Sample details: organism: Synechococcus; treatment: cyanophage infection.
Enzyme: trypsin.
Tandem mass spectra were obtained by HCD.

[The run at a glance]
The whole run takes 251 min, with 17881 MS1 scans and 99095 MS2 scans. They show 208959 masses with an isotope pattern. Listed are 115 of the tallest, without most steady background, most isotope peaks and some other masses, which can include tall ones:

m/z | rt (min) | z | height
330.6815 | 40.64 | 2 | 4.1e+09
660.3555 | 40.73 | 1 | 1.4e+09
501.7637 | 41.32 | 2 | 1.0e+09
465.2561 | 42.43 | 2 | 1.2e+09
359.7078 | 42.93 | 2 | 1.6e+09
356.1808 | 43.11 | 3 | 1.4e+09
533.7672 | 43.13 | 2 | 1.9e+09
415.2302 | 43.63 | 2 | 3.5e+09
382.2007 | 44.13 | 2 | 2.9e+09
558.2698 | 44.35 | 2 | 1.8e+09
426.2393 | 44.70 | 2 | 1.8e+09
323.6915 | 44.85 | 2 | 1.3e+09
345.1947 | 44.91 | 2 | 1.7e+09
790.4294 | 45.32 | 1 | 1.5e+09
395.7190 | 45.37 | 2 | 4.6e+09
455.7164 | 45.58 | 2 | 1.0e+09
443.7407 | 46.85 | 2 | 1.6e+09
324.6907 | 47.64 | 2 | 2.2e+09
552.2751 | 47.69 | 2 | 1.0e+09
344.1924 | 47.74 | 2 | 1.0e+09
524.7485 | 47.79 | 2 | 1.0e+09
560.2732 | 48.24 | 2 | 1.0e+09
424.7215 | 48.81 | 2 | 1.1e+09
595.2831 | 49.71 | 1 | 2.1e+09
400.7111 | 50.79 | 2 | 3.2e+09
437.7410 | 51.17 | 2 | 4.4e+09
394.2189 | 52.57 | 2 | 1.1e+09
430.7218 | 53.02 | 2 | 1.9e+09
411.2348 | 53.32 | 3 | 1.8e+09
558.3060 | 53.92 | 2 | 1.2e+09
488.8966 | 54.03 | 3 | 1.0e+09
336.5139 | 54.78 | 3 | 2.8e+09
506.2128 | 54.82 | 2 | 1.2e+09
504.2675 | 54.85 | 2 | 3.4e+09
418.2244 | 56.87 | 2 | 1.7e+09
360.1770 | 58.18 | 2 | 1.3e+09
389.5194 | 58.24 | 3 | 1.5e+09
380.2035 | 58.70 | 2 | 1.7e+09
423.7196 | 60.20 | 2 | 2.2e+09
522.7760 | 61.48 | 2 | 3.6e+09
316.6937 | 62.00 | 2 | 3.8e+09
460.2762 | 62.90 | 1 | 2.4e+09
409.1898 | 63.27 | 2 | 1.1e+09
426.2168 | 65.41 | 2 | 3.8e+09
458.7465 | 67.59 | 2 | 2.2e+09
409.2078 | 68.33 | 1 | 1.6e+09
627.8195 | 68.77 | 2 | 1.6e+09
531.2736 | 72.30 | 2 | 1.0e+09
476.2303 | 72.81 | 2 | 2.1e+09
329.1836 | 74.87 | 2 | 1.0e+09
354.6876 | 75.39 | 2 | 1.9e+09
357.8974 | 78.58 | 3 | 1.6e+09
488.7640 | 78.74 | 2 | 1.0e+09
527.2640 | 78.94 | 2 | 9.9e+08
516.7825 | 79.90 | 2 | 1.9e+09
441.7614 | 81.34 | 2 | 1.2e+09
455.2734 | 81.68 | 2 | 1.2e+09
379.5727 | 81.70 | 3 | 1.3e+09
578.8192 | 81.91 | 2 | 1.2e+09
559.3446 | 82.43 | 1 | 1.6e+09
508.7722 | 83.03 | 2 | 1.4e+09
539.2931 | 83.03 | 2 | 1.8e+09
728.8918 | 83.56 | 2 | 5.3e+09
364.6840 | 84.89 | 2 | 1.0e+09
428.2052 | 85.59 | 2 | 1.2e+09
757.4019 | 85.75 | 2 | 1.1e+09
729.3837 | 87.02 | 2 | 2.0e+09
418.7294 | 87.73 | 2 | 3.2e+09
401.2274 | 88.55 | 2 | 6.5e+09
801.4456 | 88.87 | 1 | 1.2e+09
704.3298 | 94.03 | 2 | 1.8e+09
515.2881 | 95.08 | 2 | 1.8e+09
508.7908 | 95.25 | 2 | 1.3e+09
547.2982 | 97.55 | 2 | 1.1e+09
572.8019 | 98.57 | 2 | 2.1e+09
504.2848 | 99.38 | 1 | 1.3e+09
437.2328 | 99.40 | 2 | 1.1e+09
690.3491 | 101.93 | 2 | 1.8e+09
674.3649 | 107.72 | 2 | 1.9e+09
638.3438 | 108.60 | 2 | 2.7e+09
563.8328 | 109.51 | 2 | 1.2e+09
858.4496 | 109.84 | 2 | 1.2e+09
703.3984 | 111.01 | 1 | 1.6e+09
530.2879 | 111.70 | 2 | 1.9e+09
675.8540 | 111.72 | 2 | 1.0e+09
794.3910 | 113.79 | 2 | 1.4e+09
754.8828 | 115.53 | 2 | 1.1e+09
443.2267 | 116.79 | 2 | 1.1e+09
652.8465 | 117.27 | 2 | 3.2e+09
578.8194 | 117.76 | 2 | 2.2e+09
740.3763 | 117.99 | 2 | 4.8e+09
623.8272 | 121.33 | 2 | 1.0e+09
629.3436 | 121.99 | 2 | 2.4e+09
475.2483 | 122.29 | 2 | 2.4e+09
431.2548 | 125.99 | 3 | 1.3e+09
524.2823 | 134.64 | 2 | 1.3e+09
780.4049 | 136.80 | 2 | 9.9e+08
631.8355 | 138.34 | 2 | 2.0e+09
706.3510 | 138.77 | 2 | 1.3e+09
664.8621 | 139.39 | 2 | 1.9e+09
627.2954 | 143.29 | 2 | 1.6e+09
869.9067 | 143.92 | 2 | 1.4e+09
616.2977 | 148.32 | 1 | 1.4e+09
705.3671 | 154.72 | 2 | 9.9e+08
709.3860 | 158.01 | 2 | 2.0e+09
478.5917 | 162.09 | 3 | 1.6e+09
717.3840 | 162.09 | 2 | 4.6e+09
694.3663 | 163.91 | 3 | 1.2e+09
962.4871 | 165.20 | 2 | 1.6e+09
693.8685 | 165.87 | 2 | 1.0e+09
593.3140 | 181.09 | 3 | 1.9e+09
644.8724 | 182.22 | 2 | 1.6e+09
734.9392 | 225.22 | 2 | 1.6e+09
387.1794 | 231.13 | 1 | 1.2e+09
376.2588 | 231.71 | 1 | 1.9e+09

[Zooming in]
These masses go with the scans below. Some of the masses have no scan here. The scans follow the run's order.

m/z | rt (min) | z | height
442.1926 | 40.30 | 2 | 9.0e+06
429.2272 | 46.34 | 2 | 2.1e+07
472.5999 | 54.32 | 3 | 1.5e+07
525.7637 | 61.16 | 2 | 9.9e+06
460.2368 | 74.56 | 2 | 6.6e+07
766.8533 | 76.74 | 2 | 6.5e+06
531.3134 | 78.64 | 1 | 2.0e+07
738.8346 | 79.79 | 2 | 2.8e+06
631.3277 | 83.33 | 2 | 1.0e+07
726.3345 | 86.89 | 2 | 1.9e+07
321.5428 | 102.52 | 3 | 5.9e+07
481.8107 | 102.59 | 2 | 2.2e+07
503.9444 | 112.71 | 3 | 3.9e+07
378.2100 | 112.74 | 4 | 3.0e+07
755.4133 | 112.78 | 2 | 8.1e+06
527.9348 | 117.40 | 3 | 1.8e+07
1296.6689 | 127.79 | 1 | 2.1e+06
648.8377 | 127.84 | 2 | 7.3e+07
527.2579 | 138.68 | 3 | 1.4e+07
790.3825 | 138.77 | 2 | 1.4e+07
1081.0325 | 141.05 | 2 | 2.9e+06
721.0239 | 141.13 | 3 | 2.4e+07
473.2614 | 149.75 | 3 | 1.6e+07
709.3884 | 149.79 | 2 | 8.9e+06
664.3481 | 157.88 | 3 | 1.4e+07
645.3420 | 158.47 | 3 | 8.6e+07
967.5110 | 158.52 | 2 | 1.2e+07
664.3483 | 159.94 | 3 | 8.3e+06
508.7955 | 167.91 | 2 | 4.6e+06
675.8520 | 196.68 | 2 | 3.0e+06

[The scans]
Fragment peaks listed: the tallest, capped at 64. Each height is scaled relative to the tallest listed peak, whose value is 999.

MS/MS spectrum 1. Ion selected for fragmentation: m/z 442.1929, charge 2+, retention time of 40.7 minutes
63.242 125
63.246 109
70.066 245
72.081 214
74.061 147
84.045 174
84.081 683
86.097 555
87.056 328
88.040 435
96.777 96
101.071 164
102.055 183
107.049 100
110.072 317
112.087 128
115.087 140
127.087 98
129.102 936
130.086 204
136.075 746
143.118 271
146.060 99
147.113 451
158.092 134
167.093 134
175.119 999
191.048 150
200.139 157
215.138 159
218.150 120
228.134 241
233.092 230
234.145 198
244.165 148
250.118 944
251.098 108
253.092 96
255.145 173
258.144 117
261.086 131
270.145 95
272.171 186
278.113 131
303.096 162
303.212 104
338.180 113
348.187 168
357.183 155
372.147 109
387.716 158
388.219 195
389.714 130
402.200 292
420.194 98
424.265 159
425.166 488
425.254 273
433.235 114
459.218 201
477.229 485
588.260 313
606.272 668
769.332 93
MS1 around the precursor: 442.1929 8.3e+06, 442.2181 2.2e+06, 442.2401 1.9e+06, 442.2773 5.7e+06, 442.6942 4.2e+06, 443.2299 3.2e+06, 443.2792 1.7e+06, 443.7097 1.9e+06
Peaks accounted for: {"147.113": "y1 +K", "234.145": "y2 +S", "348.187": "y3 +N", "477.229": "y4 +E", "606.272": "y5 +E", "769.332": "y6 +Y", "278.113": "b2 +NY", "129.102": "y1-H2O", "130.086": "y1-NH3", "459.218": "y4-H2O", "588.260": "y5-H2O", "261.086": "b2-NH3", "87.056": "a1", "250.118": "a2", "84.045": "immonium E-H2O", "84.081": "immonium K-NH3", "102.055": "immonium E", "136.075": "immonium Y"}
Peptide: NYEENSK
ID confidence: confident

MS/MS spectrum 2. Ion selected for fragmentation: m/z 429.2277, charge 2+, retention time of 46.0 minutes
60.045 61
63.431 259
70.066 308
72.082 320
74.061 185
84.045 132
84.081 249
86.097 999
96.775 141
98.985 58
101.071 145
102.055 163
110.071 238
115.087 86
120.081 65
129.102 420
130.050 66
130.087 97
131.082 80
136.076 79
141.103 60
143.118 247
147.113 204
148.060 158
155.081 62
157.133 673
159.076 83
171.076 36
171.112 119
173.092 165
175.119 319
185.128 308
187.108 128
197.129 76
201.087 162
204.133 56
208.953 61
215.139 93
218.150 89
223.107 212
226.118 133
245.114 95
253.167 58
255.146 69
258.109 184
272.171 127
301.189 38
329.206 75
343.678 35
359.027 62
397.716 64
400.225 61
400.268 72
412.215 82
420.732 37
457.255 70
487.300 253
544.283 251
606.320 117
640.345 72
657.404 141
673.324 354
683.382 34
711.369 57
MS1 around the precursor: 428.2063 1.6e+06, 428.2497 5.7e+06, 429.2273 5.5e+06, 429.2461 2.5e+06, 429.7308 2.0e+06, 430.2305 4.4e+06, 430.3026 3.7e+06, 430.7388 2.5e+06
Peaks accounted for: {"175.119": "y1 +R", "272.171": "y2 +P", "457.255": "y4 +GQ", "544.283": "y5 +S", "673.324": "y6 +E", "185.128": "b2 +AL", "255.146": "y2-NH3", "157.133": "a2", "60.045": "immonium S", "70.066": "immonium P", "84.045": "immonium E-H2O", "86.097": "immonium L/I", "101.071": "immonium Q", "102.055": "immonium E"}
Peptide: ALESGQPR
ID confidence: confident

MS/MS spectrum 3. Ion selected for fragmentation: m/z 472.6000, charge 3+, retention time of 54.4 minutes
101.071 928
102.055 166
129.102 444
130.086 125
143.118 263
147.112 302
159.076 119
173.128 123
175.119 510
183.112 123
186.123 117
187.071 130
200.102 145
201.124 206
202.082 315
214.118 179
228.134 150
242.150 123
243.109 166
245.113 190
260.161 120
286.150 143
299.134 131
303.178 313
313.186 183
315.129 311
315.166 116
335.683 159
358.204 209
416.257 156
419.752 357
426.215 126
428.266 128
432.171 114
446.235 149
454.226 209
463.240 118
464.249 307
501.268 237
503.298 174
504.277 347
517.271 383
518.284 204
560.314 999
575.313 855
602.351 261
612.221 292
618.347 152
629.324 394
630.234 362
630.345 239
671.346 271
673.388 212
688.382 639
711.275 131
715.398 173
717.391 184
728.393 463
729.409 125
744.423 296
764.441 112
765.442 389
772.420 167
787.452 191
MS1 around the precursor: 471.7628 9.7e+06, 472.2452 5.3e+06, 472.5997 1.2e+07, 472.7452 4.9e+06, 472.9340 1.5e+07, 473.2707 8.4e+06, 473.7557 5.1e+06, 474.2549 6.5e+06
Peaks accounted for: {"147.112": "y1 +K", "504.277": "y4 +GK[Carbamidomethyl]D", "575.313": "y5 +A", "186.123": "b2 +KG", "501.268": "b5 +DTV", "629.324": "b6 +Q", "315.166": "b6++", "728.393": "b7 +V", "129.102": "y1-H2O", "130.086": "y1-NH3", "245.113": "y2-NH3", "242.150": "internal-IAG", "101.071": "immonium Q"}
Peptide: KGDTVQVIAGK[Carbamidomethyl]DK
ID confidence: possible
Next best: KGDTVQVIAGKD[Carbamidomethyl]K (unlikely)
Localization is not certain.

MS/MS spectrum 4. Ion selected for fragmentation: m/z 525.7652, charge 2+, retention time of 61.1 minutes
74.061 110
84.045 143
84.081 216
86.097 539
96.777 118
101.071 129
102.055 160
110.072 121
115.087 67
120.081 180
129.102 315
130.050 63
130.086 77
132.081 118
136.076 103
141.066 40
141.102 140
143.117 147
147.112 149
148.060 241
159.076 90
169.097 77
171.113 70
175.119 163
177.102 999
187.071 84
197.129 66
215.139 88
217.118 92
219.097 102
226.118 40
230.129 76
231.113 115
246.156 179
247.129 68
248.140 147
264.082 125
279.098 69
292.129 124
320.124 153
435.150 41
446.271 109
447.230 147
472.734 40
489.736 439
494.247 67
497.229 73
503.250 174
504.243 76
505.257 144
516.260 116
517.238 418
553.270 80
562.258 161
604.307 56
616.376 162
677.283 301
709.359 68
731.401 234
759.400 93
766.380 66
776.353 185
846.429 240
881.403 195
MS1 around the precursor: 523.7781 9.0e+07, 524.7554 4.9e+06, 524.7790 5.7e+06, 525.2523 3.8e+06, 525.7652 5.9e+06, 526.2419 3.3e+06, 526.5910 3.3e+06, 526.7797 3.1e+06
Peaks accounted for: {"147.112": "y1 +K", "446.271": "y4 +GNK", "616.376": "y6 +GL", "731.401": "y7 +D", "846.429": "y8 +D", "320.124": "b2 +[Carbamidomethyl]-FD", "435.150": "b3 +D", "129.102": "y1-H2O", "130.086": "y1-NH3", "177.102": "a1", "292.129": "a2", "84.081": "immonium K-NH3", "86.097": "immonium L/I", "120.081": "immonium F"}
Peptide: [Carbamidomethyl]-FDDGLGNKK
ID confidence: likely

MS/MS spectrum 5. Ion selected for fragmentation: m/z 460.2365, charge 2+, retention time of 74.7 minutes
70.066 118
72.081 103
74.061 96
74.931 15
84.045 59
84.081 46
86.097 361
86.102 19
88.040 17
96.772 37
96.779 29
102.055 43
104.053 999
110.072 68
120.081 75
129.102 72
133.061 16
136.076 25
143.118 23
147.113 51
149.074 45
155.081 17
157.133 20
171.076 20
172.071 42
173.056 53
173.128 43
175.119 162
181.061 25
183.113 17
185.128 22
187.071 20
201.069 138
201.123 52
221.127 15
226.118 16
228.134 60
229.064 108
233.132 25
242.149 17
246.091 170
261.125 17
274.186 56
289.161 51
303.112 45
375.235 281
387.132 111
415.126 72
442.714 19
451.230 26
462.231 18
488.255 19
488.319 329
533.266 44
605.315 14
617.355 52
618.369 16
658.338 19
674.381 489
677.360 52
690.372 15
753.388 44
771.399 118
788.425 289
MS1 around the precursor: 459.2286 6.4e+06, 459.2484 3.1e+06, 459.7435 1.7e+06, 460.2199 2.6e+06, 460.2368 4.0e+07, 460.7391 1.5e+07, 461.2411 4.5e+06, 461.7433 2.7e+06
Peaks accounted for: {"175.119": "y1 +R", "274.186": "y2 +V", "375.235": "y3 +T", "488.319": "y4 +I", "617.355": "y5 +E", "674.381": "y6 +G", "788.425": "y7 +N", "246.091": "b2 +MN", "303.112": "b3 +G", "771.399": "y7-NH3", "229.064": "b2-NH3", "415.126": "b4-NH3", "451.230": "prec-H2O++", "172.071": "internal-NG", "173.128": "internal-TV-CO", "183.113": "internal-TV-H2O", "187.071": "internal-GE", "201.123": "internal-TV", "72.081": "immonium V", "74.061": "immonium T", "84.045": "immonium E-H2O", "86.097": "immonium L/I", "102.055": "immonium E", "104.053": "immonium M"}
Peptide: MNGEITVR
ID confidence: confident

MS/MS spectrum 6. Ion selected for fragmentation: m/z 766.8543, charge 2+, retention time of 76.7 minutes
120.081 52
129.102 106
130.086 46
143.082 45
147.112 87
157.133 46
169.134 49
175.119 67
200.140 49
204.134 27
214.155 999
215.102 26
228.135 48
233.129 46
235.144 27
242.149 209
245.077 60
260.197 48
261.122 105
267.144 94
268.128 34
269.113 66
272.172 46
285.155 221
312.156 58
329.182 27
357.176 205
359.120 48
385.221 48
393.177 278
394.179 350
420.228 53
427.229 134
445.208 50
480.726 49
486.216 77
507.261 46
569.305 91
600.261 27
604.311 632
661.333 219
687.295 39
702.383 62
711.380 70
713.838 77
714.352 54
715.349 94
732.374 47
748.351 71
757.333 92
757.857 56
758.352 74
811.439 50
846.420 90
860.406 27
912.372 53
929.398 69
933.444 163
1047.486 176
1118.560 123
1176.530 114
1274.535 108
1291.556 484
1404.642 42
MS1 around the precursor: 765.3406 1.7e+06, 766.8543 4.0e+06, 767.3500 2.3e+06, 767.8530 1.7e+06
Peaks accounted for: {"147.112": "y1 +K", "260.197": "y2 +L", "420.228": "y3 +C[Carbamidomethyl]", "507.261": "y4 +S", "604.311": "y5 +P", "732.374": "y6 +Q", "846.420": "y7 +N", "933.444": "y8 +S", "1047.486": "y9 +N", "1176.530": "y10 +E", "1291.556": "y11 +D", "1404.642": "y12 +L", "242.149": "b2 +[Carbamidomethyl]-AL", "357.176": "b3 +D", "486.216": "b4 +E", "600.261": "b5 +N", "687.295": "b6 +S", "929.398": "b8 +NQ", "129.102": "y1-H2O", "130.086": "y1-NH3", "715.349": "y6-NH3", "1274.535": "y11-NH3", "912.372": "b8-NH3", "214.155": "a2", "329.182": "a3", "245.077": "internal-DE", "359.120": "internal-DEN"}
Peptide: [Carbamidomethyl]-ALDENSNQPSC[Carbamidomethyl]LK
ID confidence: likely

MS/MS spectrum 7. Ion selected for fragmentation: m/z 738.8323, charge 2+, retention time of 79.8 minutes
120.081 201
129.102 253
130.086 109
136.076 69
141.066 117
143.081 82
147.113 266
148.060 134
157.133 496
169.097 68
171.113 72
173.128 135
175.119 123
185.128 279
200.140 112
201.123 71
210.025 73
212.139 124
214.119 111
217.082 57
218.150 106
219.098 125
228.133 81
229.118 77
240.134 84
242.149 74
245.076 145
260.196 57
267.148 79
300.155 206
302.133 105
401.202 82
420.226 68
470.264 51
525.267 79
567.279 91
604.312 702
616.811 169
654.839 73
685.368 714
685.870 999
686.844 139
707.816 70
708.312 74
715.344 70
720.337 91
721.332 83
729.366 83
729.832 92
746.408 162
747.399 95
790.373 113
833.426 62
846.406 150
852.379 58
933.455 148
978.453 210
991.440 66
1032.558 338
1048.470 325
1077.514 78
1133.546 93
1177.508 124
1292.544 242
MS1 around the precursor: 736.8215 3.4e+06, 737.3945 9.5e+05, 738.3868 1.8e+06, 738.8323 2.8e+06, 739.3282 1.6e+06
Peaks accounted for: {"147.113": "y1 +K", "260.196": "y2 +L", "420.226": "y3 +C[Carbamidomethyl]", "604.312": "y5 +PS", "846.406": "y7 +NQ", "1048.470": "y9 +N[Deamidated]S", "1177.508": "y10 +E", "1292.544": "y11 +D", "185.128": "b2 +AL", "300.155": "b3 +D", "129.102": "y1-H2O", "130.086": "y1-NH3", "715.344": "y6-NH3", "157.133": "a2", "729.832": "prec-H2O++"}
Peptide: ALDEN[Deamidated]SNQPSC[Carbamidomethyl]LK
ID confidence: confident

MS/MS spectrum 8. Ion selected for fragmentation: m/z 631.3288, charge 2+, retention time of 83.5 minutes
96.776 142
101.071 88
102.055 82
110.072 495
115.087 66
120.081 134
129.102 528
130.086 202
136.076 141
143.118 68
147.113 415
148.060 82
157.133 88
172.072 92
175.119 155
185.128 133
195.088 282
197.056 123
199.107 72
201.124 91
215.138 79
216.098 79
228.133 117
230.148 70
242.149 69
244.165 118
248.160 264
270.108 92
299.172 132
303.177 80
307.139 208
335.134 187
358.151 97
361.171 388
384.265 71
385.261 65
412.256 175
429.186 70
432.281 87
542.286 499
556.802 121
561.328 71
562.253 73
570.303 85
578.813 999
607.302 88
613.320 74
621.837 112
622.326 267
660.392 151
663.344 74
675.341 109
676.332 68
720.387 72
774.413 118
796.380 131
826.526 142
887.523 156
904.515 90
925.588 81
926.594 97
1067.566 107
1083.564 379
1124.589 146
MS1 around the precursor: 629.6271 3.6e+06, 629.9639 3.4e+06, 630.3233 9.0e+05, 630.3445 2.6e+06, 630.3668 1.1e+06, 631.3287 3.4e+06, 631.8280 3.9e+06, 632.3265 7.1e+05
Peaks accounted for: {"147.113": "y1 +K", "607.302": "y7", "720.387": "y8 +L", "904.515": "y10 +AL", "1067.566": "y11 +Y", "1124.589": "y12 +G", "195.088": "b2 +HG", "358.151": "b3 +Y", "429.186": "b4 +A", "129.102": "y1-H2O", "130.086": "y1-NH3", "201.124": "y2-NH3", "622.326": "prec-H2O++", "216.098": "internal-GGT", "110.072": "immonium H", "136.076": "immonium Y"}
Peptide: HGYALLSSGGTAK
ID confidence: confident

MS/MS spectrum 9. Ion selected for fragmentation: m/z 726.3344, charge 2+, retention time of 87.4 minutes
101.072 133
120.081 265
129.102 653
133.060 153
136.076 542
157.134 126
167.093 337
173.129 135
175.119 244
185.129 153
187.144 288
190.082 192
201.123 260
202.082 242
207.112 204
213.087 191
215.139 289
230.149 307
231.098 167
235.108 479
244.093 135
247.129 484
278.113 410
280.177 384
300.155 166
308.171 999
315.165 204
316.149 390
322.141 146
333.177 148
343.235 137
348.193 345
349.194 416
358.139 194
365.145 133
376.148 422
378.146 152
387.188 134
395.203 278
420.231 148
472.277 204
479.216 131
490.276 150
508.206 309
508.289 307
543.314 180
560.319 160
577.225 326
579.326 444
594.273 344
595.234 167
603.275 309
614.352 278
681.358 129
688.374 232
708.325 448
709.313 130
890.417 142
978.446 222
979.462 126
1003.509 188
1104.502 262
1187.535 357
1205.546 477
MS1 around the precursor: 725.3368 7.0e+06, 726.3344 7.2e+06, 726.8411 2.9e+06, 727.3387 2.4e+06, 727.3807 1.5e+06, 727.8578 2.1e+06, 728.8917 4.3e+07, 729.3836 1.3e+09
Peaks accounted for: {"247.129": "y2 +LD", "230.149": "b2 +TK", "343.235": "b3 +I", "472.277": "b4 +E", "543.314": "b5 +A", "614.352": "b6 +A", "1104.502": "b11", "1205.546": "b12 +T", "603.275": "b12++", "1187.535": "b12-H2O", "594.273": "b12-H2O++"}
Peptide: TKIEAAGGSC[Carbamidomethyl]ETLD
ID confidence: confident

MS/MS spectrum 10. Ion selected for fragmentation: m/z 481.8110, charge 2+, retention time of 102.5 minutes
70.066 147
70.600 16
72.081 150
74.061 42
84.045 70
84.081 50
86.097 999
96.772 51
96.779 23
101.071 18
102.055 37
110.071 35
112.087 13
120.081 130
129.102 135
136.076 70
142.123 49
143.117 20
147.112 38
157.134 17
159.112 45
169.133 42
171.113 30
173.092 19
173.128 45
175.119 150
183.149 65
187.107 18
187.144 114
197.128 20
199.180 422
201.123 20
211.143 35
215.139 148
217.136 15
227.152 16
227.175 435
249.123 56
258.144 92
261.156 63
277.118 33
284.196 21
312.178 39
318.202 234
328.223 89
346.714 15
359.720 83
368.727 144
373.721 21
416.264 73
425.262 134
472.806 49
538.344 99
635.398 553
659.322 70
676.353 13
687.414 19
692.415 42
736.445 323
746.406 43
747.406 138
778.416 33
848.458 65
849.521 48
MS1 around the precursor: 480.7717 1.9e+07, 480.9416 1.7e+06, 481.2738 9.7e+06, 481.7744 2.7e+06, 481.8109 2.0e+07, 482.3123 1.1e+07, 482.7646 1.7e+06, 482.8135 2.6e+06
Peaks accounted for: {"175.119": "y1 +R", "312.178": "y2 +H", "425.262": "y3 +I", "538.344": "y4 +I", "635.398": "y5 +P", "318.202": "y5++", "736.445": "y6 +T", "368.727": "y6++", "849.521": "y7 +L", "227.175": "b2 +IL", "328.223": "b3 +T", "359.720": "y6-H2O++", "416.264": "y7-H2O++", "199.180": "a2", "472.806": "prec-H2O++", "183.149": "internal-PI-CO", "187.144": "internal-LT-CO", "197.128": "internal-LT-H2O", "211.143": "internal-PI", "215.139": "internal-LT", "70.066": "immonium P", "74.061": "immonium T", "86.097": "immonium L/I", "110.071": "immonium H", "112.087": "immonium R-NH3"}
Peptide: ILTPIIHR
ID confidence: confident

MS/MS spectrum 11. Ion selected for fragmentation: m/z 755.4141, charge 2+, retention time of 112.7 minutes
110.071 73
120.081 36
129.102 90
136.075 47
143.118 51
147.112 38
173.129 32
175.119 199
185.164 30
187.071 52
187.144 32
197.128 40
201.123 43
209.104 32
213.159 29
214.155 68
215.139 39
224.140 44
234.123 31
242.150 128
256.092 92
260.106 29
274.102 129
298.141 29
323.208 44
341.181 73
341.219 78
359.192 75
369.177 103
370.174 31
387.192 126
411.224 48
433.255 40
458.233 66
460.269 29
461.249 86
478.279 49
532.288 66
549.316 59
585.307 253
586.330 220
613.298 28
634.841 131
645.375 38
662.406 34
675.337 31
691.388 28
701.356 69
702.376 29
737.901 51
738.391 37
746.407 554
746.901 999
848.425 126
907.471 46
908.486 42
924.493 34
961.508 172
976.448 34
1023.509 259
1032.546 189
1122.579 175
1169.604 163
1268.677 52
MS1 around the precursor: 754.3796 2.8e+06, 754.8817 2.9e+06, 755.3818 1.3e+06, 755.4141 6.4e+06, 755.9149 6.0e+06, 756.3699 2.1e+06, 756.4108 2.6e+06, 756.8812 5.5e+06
Peaks accounted for: {"175.119": "y1 +R", "458.233": "y4 +APD", "586.330": "y5 +K", "701.356": "y6 +D", "848.425": "y7 +F", "961.508": "y8 +L", "1032.546": "y9 +A", "1169.604": "y10 +H", "585.307": "y10++", "1268.677": "y11 +V", "634.841": "y11++", "691.388": "y12++ +L", "242.150": "b2 +QL", "341.219": "b3 +V", "478.279": "b4 +H", "549.316": "b5 +A", "924.493": "b8 +LFD", "370.174": "y3-NH3", "224.140": "b2-H2O", "323.208": "b3-H2O", "460.269": "b4-H2O", "461.249": "b4-NH3", "532.288": "b5-NH3", "645.375": "b6-NH3", "907.471": "b8-NH3", "214.155": "a2", "746.407": "prec-H2O++", "746.901": "prec-NH3++", "185.164": "internal-LV-CO", "209.104": "internal-HA", "213.159": "internal-LV", "110.071": "immonium H", "120.081": "immonium F"}
Peptide: QLVHALFDKAPDR
ID confidence: confident

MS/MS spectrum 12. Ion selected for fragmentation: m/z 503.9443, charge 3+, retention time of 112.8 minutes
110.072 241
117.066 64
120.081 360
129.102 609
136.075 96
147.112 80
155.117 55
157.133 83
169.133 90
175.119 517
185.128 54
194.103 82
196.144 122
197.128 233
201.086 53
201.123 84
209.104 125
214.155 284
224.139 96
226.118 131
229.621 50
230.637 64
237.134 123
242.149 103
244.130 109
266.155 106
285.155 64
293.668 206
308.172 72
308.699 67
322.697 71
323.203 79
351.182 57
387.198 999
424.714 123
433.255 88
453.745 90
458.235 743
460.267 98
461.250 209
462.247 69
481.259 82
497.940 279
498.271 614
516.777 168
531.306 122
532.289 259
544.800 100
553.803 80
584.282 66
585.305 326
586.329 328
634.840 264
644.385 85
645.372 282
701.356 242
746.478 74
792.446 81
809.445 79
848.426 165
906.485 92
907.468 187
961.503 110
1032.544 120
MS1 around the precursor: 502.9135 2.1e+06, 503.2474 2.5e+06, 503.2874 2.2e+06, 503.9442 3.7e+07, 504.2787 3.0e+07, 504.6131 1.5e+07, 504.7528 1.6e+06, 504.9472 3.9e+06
Same neutral mass as scan 11, at another charge and at about the same time. The peaks in common include scan 11's y4, y5, y6, y7, y8, y9, y10++ and y11++.
Peaks accounted for: {"175.119": "y1 +R", "387.198": "y3 +PD", "194.103": "y3++", "458.235": "y4 +A", "229.621": "y4++", "586.329": "y5 +K", "293.668": "y5++", "701.356": "y6 +D", "351.182": "y6++", "848.426": "y7 +F", "424.714": "y7++", "961.503": "y8 +L", "481.259": "y8++", "1032.544": "y9 +A", "516.777": "y9++", "585.305": "y10++ +H", "634.840": "y11++ +V", "242.149": "b2 +QL", "285.155": "y5-NH3++", "224.139": "b2-H2O", "460.267": "b4-H2O", "461.250": "b4-NH3", "230.637": "b4-H2O++", "531.306": "b5-H2O", "532.289": "b5-NH3", "266.155": "b5-H2O++", "644.385": "b6-H2O", "645.372": "b6-NH3", "322.697": "b6-H2O++", "792.446": "b7-NH3", "906.485": "b8-H2O", "907.468": "b8-NH3", "453.745": "b8-H2O++", "553.803": "b10-NH3++", "214.155": "a2", "497.940": "prec-H2O+++", "498.271": "prec-NH3+++", "157.133": "internal-AL-CO", "185.128": "internal-AL", "209.104": "internal-HA", "237.134": "internal-VH", "244.130": "internal-DK", "308.172": "internal-VHA", "110.072": "immonium H", "120.081": "immonium F"}
Peptide: QLVHALFDKAPDR
ID confidence: confident

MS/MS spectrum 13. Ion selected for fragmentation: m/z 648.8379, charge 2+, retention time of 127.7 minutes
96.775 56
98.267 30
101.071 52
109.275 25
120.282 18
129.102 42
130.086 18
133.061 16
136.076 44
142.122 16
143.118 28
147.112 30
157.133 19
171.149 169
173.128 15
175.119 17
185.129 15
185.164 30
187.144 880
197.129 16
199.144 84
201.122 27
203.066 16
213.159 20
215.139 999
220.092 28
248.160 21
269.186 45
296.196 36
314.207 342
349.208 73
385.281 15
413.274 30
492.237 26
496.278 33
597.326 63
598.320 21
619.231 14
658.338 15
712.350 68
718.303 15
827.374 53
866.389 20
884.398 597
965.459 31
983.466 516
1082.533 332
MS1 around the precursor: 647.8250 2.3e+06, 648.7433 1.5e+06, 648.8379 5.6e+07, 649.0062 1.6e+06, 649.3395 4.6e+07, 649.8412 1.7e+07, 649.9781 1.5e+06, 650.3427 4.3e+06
Peaks accounted for: {"147.112": "y1 +K", "248.160": "y2 +T", "349.208": "y3 +T", "496.278": "y4 +F", "597.326": "y5 +T", "712.350": "y6 +D", "827.374": "y7 +D", "884.398": "y8 +G", "983.466": "y9 +V", "492.237": "y9++", "1082.533": "y10 +V", "215.139": "b2 +TL", "314.207": "b3 +V", "413.274": "b4 +V", "129.102": "y1-H2O", "130.086": "y1-NH3", "866.389": "y8-H2O", "965.459": "y9-H2O", "197.129": "b2-H2O", "296.196": "b3-H2O", "187.144": "a2", "385.281": "a4", "171.149": "internal-VV-CO", "185.164": "internal-LV-CO", "199.144": "internal-VV", "213.159": "internal-LV"}
Peptide: TLVVGDDTFTTK
ID confidence: confident

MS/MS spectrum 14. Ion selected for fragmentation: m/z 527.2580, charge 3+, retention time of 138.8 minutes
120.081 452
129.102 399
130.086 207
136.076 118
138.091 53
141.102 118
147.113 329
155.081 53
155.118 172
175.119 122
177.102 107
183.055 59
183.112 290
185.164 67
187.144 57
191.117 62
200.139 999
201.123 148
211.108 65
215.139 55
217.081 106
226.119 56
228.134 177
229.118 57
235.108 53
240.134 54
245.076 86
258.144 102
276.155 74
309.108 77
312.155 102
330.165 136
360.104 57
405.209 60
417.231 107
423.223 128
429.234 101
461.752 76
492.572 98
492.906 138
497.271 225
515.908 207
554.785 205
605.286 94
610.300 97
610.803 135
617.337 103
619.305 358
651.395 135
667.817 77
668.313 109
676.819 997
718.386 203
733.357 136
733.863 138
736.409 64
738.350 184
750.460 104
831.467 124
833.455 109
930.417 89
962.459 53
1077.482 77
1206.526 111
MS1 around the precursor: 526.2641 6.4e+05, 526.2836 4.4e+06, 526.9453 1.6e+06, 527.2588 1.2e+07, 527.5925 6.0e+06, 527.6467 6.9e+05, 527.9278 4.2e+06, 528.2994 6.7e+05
Peaks accounted for: {"147.113": "y1 +K", "276.155": "y2 +E", "423.223": "y3 +F", "405.209": "y6++ +RTE", "461.752": "y7++ +L", "497.271": "y8++ +A", "554.785": "y9++ +D", "619.305": "y10++ +E", "676.819": "y11++ +D", "733.357": "y12++ +L", "228.134": "b2 +NL", "129.102": "y1-H2O", "130.086": "y1-NH3", "258.144": "y2-H2O", "610.300": "y10-H2O++", "667.817": "y11-H2O++", "211.108": "b2-NH3", "200.139": "a2", "201.123": "internal-LD-CO", "217.081": "internal-DE-CO", "229.118": "internal-LD", "245.076": "internal-DE", "360.104": "internal-DED", "120.081": "immonium F", "610.803": "y10-H2O++ isotope", "668.313": "y11-H2O++ isotope", "733.863": "y12++ isotope"}
Peptide: NLDEDALRTEFEK
ID confidence: confident

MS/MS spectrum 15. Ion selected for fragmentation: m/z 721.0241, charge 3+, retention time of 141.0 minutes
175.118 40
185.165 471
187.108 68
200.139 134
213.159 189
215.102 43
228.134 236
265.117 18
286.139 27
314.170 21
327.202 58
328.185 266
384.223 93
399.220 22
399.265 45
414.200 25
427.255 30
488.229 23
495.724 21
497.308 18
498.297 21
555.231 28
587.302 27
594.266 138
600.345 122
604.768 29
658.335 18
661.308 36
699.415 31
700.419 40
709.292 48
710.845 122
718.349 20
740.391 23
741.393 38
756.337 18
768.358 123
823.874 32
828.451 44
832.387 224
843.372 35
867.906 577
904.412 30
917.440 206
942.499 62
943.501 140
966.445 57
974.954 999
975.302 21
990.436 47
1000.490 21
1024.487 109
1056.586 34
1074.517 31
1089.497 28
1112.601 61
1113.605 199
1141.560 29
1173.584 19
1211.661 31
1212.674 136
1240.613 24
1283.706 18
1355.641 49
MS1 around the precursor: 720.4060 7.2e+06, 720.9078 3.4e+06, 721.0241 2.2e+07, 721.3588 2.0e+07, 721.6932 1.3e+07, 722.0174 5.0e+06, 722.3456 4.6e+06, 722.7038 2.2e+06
Peaks accounted for: {"175.118": "y1 +R", "594.266": "y5", "709.292": "y6 +D", "555.231": "y9++ +RED", "604.768": "y10++ +V", "661.308": "y11++ +I", "710.845": "y12++ +V", "768.358": "y13++ +D", "832.387": "y14++ +Q", "867.906": "y15++ +A", "917.440": "y16++ +V", "974.954": "y17++ +D", "1024.487": "y18++ +V", "213.159": "b2 +LV", "328.185": "b3 +D", "427.255": "b4 +V", "823.874": "y14-NH3++", "966.445": "y17-NH3++", "185.165": "a2", "187.108": "internal-VD-CO", "215.102": "internal-VD", "286.139": "internal-DVA", "314.170": "internal-VDV", "414.200": "internal-DVAQ"}
Peptide: LVDVAQDVIVREDDC[Carbamidomethyl]GTTR
ID confidence: confident
Likely also present: RFDEAVGEAVVFSQDNHSR, charge 3, m/z 721.68; its peaks: b6 718.349, y6 756.337, y7 843.372, b8 904.412, y8 990.436, b10 1074.517, b11 1173.584

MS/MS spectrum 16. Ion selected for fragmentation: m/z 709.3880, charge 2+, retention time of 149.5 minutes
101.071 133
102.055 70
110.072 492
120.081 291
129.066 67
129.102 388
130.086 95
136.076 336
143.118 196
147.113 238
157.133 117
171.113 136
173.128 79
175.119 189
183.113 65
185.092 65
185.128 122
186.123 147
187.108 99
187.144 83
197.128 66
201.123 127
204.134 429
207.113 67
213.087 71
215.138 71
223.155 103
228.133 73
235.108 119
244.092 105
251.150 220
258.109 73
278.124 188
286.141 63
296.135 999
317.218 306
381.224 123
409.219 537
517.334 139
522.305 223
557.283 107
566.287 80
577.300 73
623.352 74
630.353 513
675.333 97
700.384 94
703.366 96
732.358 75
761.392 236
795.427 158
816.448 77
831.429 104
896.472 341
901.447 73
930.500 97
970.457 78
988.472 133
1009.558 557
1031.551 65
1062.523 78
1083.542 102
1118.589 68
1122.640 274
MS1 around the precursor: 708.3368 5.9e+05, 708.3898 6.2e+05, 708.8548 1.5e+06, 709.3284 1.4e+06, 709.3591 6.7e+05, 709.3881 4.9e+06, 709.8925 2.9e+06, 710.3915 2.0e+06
Peaks accounted for: {"147.113": "y1 +K", "204.134": "y2 +G", "317.218": "y3 +L", "517.334": "y5 +SI", "795.427": "y7 +YD", "896.472": "y8 +T", "1009.558": "y9 +L", "1122.640": "y10 +L", "630.353": "y11++ +H", "296.135": "b3 +SAH", "409.219": "b4 +L", "522.305": "b5 +L", "623.352": "b6 +T", "901.447": "b8 +YD", "988.472": "b9 +S", "129.102": "y1-H2O", "130.086": "y1-NH3", "186.123": "y2-H2O", "187.108": "y2-NH3", "278.124": "b3-H2O", "970.457": "b9-H2O", "1083.542": "b10-H2O", "381.224": "a4", "700.384": "prec-H2O++", "143.118": "internal-LG-CO", "171.113": "internal-LG", "173.128": "internal-SI-CO", "183.113": "internal-SI-H2O", "187.144": "internal-LT-CO", "197.128": "internal-LT-H2O", "201.123": "internal-SI", "215.138": "internal-LT", "223.155": "internal-HL-CO", "251.150": "internal-HL", "110.072": "immonium H", "136.076": "immonium Y"}
Peptide: SAHLLTYDSILGK
ID confidence: confident

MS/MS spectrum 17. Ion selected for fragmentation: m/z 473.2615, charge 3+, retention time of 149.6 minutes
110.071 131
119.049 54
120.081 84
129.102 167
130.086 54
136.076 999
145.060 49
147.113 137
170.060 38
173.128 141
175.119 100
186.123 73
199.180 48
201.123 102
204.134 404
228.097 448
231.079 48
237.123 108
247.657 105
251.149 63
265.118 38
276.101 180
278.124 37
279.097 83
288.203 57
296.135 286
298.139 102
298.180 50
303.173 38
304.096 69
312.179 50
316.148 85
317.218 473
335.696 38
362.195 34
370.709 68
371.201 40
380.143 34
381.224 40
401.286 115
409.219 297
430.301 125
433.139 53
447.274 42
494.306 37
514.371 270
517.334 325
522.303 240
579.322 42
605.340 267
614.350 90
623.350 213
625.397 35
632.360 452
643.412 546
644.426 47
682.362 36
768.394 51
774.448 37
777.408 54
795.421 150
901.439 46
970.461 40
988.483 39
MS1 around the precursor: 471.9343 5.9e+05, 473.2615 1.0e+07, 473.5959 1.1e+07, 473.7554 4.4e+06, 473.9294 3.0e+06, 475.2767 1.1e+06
Same neutral mass as scan 16, in a different charge state and at about the same time. Recurring here: that scan's b5, b6, b8, y1, y2, y3, y5 and y7.
Peaks accounted for: {"147.113": "y1 +K", "204.134": "y2 +G", "317.218": "y3 +L", "430.301": "y4 +I", "517.334": "y5 +S", "632.360": "y6 +D", "795.421": "y7 +Y", "296.135": "b3 +SAH", "409.219": "b4 +L", "522.303": "b5 +L", "623.350": "b6 +T", "312.179": "b6++", "901.439": "b8 +YD", "129.102": "y1-H2O", "130.086": "y1-NH3", "186.123": "y2-H2O", "614.350": "y6-H2O", "777.408": "y7-H2O", "278.124": "b3-H2O", "605.340": "b6-H2O", "303.173": "b6-H2O++", "970.461": "b9-H2O", "381.224": "a4", "494.306": "a5", "173.128": "internal-SI-CO", "201.123": "internal-SI", "237.123": "internal-TY-CO", "251.149": "internal-HL", "265.118": "internal-TY", "279.097": "internal-YD", "298.139": "internal-DSI-H2O", "316.148": "internal-DSI", "380.143": "internal-TYD", "110.071": "immonium H", "136.076": "immonium Y"}
Peptide: SAHLLTYDSILGK
ID confidence: confident

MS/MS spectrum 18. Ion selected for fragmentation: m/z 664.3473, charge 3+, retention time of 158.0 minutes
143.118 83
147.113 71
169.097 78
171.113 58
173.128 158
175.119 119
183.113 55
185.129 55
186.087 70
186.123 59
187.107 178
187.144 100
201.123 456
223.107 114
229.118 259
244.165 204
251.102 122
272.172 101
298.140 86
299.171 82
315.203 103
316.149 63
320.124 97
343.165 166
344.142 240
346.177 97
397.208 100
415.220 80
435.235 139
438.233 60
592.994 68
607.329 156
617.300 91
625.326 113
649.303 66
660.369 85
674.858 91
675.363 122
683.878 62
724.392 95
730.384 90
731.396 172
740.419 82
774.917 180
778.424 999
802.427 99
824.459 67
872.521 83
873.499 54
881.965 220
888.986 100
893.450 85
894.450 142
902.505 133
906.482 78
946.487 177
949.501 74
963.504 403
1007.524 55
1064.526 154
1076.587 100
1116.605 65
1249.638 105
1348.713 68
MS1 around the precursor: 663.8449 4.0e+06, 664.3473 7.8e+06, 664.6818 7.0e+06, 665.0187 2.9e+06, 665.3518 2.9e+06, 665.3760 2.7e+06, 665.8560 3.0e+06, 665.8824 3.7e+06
Peaks accounted for: {"147.113": "y1 +K", "244.165": "y2 +P", "315.203": "y3 +A", "802.427": "y8", "949.501": "y9 +F", "1064.526": "y10 +D", "1249.638": "y11 +K[Carbamidomethyl]", "625.326": "y11++", "1348.713": "y12 +V", "674.858": "y12++", "724.392": "y13++ +V", "774.917": "y14++ +T", "824.459": "y15++ +V", "881.965": "y16++ +D", "946.487": "y17++ +E", "229.118": "b2 +VE", "344.142": "b3 +D", "201.123": "a2", "316.149": "a3", "298.140": "internal-EAP", "320.124": "internal-DFG", "415.220": "internal-DVTV", "675.363": "y12++ isotope"}
Peptide: VEDVTVVK[Carbamidomethyl]DFGTSLEAPK
ID confidence: probable

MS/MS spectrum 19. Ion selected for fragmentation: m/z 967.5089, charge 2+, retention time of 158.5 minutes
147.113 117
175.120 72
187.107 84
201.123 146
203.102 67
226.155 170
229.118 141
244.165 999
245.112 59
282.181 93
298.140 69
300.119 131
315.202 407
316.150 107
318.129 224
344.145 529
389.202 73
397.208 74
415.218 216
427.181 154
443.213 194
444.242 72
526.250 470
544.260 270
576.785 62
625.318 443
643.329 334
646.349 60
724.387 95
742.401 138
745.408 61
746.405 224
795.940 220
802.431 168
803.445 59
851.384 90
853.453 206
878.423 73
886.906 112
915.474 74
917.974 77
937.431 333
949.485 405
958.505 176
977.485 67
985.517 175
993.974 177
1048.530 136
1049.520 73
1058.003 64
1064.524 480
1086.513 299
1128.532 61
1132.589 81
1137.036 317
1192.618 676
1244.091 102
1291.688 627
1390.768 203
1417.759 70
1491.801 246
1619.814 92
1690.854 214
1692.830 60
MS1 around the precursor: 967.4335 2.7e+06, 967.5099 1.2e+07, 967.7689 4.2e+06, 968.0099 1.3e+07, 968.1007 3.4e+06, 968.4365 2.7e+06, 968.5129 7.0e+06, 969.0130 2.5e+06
Compared with scan 18, the neutral mass is about 57.02 Da lighter. The peaks in common include scan 18's b2, b3, y1, y2, y3, y8 and y10. Moved by the same mass, divided by the ion's charge: scan 18's y11 to 1192.618, y12 to 1291.688, y12++ to 646.349, y14++ to 746.405, y15++ to 795.940.
Peaks accounted for: {"147.113": "y1 +K", "244.165": "y2 +P", "315.202": "y3 +A", "444.242": "y4 +E", "745.408": "y7 +TSL", "802.431": "y8 +G", "1064.524": "y10 +DF", "1192.618": "y11 +K", "1291.688": "y12 +V", "646.349": "y12++", "1390.768": "y13 +V", "1491.801": "y14 +T", "746.405": "y14++", "795.940": "y15++ +V", "853.453": "y16++ +D", "917.974": "y17++ +E", "229.118": "b2 +VE", "344.145": "b3 +D", "443.213": "b4 +V", "544.260": "b5 +T", "643.329": "b6 +V", "742.401": "b7 +V", "985.517": "b9 +KD", "1132.589": "b10 +F", "1619.814": "b15", "1690.854": "b16 +A", "226.155": "y2-H2O", "526.250": "b5-H2O", "625.318": "b6-H2O", "724.387": "b7-H2O", "201.123": "a2", "316.150": "a3", "415.218": "a4", "958.505": "prec-H2O++", "298.140": "internal-EAP"}
Peptide: VEDVTVVKDFGTSLEAPK
ID confidence: confident

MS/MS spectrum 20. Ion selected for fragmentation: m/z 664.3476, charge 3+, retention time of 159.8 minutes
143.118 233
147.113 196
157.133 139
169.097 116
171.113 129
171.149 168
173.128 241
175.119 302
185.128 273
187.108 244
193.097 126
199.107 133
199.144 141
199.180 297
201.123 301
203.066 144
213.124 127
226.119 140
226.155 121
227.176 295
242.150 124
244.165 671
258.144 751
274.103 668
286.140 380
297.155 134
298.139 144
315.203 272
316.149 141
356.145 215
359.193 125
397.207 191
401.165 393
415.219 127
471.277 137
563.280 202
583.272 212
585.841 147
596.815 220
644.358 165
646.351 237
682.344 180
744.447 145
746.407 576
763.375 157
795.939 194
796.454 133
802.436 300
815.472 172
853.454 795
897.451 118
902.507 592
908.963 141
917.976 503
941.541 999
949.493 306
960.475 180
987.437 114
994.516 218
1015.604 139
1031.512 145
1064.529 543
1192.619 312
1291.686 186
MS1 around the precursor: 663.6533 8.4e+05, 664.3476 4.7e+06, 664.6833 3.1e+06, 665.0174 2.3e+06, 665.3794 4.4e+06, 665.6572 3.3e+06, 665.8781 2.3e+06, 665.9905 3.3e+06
Same precursor as scan 18, but 2 min later. A modification may sit on another residue here, which would move the fragments between the two sites. Recurring here: that scan's y1, y2, y3, y8, y9 and y10.
Peaks accounted for: {"147.113": "y1 +K", "244.165": "y2 +P", "315.203": "y3 +A", "644.358": "y6 +SLE", "802.436": "y8 +GT", "949.493": "y9 +F", "1064.529": "y10 +D", "1192.619": "y11 +K", "596.815": "y11++", "1291.686": "y12 +V", "646.351": "y12++", "746.407": "y14++ +TV", "795.939": "y15++ +V", "853.454": "y16++ +D", "917.976": "y17++ +E", "286.140": "b2 +[Carbamidomethyl]-VE", "401.165": "b3 +D", "226.155": "y2-H2O", "908.963": "y17-H2O++", "583.272": "b5-H2O", "682.344": "b6-H2O", "258.144": "a2", "169.097": "internal-AP", "171.149": "internal-VV-CO", "173.128": "internal-VT-CO", "199.144": "internal-VV", "201.123": "internal-VT", "298.139": "internal-EAP", "316.149": "internal-DVT", "359.193": "internal-GTSL", "415.219": "internal-DVTV"}
Peptide: [Carbamidomethyl]-VEDVTVVKDFGTSLEAPK
ID confidence: likely
Next best: VE[Carbamidomethyl]DVTVVKDFGTSLEAPK (unlikely)
Localization is not certain.

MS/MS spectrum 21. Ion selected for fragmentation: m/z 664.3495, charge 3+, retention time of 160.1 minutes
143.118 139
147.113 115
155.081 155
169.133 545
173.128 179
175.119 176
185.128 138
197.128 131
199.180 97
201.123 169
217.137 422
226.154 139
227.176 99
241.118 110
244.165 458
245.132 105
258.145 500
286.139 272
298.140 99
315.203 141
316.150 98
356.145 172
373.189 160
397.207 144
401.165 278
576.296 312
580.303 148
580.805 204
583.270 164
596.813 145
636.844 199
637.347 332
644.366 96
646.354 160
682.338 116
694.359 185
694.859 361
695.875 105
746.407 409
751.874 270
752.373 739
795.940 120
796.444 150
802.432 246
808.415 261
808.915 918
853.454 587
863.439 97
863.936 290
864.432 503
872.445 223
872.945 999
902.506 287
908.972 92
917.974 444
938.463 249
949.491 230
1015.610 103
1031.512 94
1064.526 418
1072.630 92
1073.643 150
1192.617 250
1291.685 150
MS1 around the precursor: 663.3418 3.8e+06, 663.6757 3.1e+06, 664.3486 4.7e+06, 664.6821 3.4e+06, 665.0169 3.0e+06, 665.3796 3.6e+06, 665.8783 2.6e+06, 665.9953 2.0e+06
Same precursor as scan 18, but 2 min later. A modification may sit on another residue here, which would move the fragments between the two sites. The peaks in common include that scan's y1, y2, y3, y8, y9 and y10.
Peaks accounted for: {"147.113": "y1 +K", "244.165": "y2 +P", "315.203": "y3 +A", "644.366": "y6 +SLE", "802.432": "y8 +GT", "949.491": "y9 +F", "1064.526": "y10 +D", "1192.617": "y11 +K", "596.813": "y11++", "1291.685": "y12 +V", "646.354": "y12++", "695.875": "y13++ +V", "746.407": "y14++ +T", "795.940": "y15++ +V", "853.454": "y16++ +D", "917.974": "y17++ +E", "286.139": "b2 +[Carbamidomethyl]-VE", "401.165": "b3 +D", "226.154": "y2-H2O", "637.347": "y12-H2O++", "908.972": "y17-H2O++", "583.270": "b5-H2O", "682.338": "b6-H2O", "258.145": "a2", "298.140": "internal-EAP", "316.150": "internal-DVT", "796.444": "y15++ isotope"}
Peptide: [Carbamidomethyl]-VEDVTVVKDFGTSLEAPK
ID confidence: possible
Next best: VE[Carbamidomethyl]DVTVVKDFGTSLEAPK (unlikely)
Localization is not certain.

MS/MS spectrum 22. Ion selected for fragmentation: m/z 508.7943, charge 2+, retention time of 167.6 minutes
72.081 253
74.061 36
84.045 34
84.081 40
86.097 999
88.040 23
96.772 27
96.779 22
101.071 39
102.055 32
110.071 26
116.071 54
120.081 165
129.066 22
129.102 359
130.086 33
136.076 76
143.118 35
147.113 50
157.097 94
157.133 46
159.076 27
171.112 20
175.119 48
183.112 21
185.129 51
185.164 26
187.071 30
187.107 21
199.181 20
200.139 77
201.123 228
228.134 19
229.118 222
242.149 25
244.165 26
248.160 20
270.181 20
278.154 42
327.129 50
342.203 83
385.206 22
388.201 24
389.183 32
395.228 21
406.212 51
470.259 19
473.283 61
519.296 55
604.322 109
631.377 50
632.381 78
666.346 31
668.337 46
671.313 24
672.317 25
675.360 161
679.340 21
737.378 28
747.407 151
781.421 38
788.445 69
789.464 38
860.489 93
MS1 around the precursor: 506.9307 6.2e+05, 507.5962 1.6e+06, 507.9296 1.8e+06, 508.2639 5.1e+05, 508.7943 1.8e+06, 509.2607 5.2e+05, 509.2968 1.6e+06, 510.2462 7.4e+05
Peaks accounted for: {"147.113": "y1 +K", "278.154": "y2 +M", "406.212": "y3 +Q", "519.296": "y4 +I", "632.381": "y5 +L", "747.407": "y6 +D", "860.489": "y7 +I", "157.097": "b2 +GV", "270.181": "b3 +I", "385.206": "b4 +D", "130.086": "y1-NH3", "388.201": "y3-H2O", "389.183": "y3-NH3", "129.102": "a2", "242.149": "internal-IQ", "470.259": "internal-DLIQ", "72.081": "immonium V", "84.045": "immonium Q-NH3", "84.081": "immonium K-NH3", "86.097": "immonium L/I", "88.040": "immonium D", "101.071": "immonium Q"}
Peptide: GVIDLIQMK
ID confidence: confident
Likely also present: DLLAMVQAR, charge 2, m/z 508.78; its peaks: y1 175.119, b2 229.118, b3 342.203, y4 473.283, y5 604.322, y6 675.360, y7 788.445

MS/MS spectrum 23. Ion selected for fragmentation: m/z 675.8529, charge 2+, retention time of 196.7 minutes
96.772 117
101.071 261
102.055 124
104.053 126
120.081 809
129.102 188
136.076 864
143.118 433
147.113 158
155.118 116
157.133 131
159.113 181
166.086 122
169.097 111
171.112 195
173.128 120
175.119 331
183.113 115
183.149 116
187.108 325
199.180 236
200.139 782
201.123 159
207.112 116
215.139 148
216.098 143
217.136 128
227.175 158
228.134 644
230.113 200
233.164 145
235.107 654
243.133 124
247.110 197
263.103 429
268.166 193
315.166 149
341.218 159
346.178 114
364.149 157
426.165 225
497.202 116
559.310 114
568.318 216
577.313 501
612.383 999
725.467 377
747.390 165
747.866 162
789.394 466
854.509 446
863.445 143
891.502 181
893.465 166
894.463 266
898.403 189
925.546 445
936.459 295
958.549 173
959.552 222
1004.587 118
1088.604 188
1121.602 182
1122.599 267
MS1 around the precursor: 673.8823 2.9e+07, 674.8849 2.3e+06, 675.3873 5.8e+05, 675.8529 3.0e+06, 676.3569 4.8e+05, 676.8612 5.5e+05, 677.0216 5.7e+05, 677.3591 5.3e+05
Peaks accounted for: {"147.113": "y1 +K", "577.313": "y4 +PWF", "789.394": "y6 +PD", "936.459": "y7 +F", "187.108": "b2 +VS", "129.102": "y1-H2O", "169.097": "b2-H2O", "268.166": "b3-H2O", "159.113": "a2", "101.071": "immonium Q", "120.081": "immonium F"}
Peptide: VSVQFPDPWFK picked at isotope +1
ID confidence: confident

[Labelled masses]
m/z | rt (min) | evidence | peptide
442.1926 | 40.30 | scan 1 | NYEENSK
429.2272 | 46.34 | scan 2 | ALESGQPR
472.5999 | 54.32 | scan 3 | KGDTVQVIAGK[Carbamidomethyl]DK (uncertain)
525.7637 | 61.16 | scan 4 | [Carbamidomethyl]-FDDGLGNKK (uncertain)
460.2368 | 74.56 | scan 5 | MNGEITVR
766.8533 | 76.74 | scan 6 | [Carbamidomethyl]-ALDENSNQPSC[Carbamidomethyl]LK (uncertain)
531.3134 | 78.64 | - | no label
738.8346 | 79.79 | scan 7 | ALDEN[Deamidated]SNQPSC[Carbamidomethyl]LK
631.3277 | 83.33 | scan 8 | HGYALLSSGGTAK
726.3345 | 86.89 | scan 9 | TKIEAAGGSC[Carbamidomethyl]ETLD
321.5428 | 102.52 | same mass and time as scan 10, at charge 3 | ILTPIIHR
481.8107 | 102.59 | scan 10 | ILTPIIHR
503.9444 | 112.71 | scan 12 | QLVHALFDKAPDR
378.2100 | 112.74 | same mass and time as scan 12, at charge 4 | QLVHALFDKAPDR
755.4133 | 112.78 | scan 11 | QLVHALFDKAPDR
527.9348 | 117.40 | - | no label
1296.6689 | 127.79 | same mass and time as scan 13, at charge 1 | TLVVGDDTFTTK
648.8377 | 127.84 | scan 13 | TLVVGDDTFTTK
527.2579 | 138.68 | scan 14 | NLDEDALRTEFEK
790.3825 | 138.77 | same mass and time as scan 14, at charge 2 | NLDEDALRTEFEK
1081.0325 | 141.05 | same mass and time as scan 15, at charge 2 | LVDVAQDVIVREDDC[Carbamidomethyl]GTTR
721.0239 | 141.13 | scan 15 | LVDVAQDVIVREDDC[Carbamidomethyl]GTTR
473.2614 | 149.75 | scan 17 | SAHLLTYDSILGK
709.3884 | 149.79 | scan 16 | SAHLLTYDSILGK
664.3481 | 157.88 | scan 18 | VEDVTVVK[Carbamidomethyl]DFGTSLEAPK
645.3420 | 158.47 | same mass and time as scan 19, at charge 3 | VEDVTVVKDFGTSLEAPK
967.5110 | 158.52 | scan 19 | VEDVTVVKDFGTSLEAPK
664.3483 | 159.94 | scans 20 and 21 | [Carbamidomethyl]-VEDVTVVKDFGTSLEAPK (uncertain)
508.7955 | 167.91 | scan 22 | GVIDLIQMK
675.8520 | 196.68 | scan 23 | VSVQFPDPWFK picked at isotope +1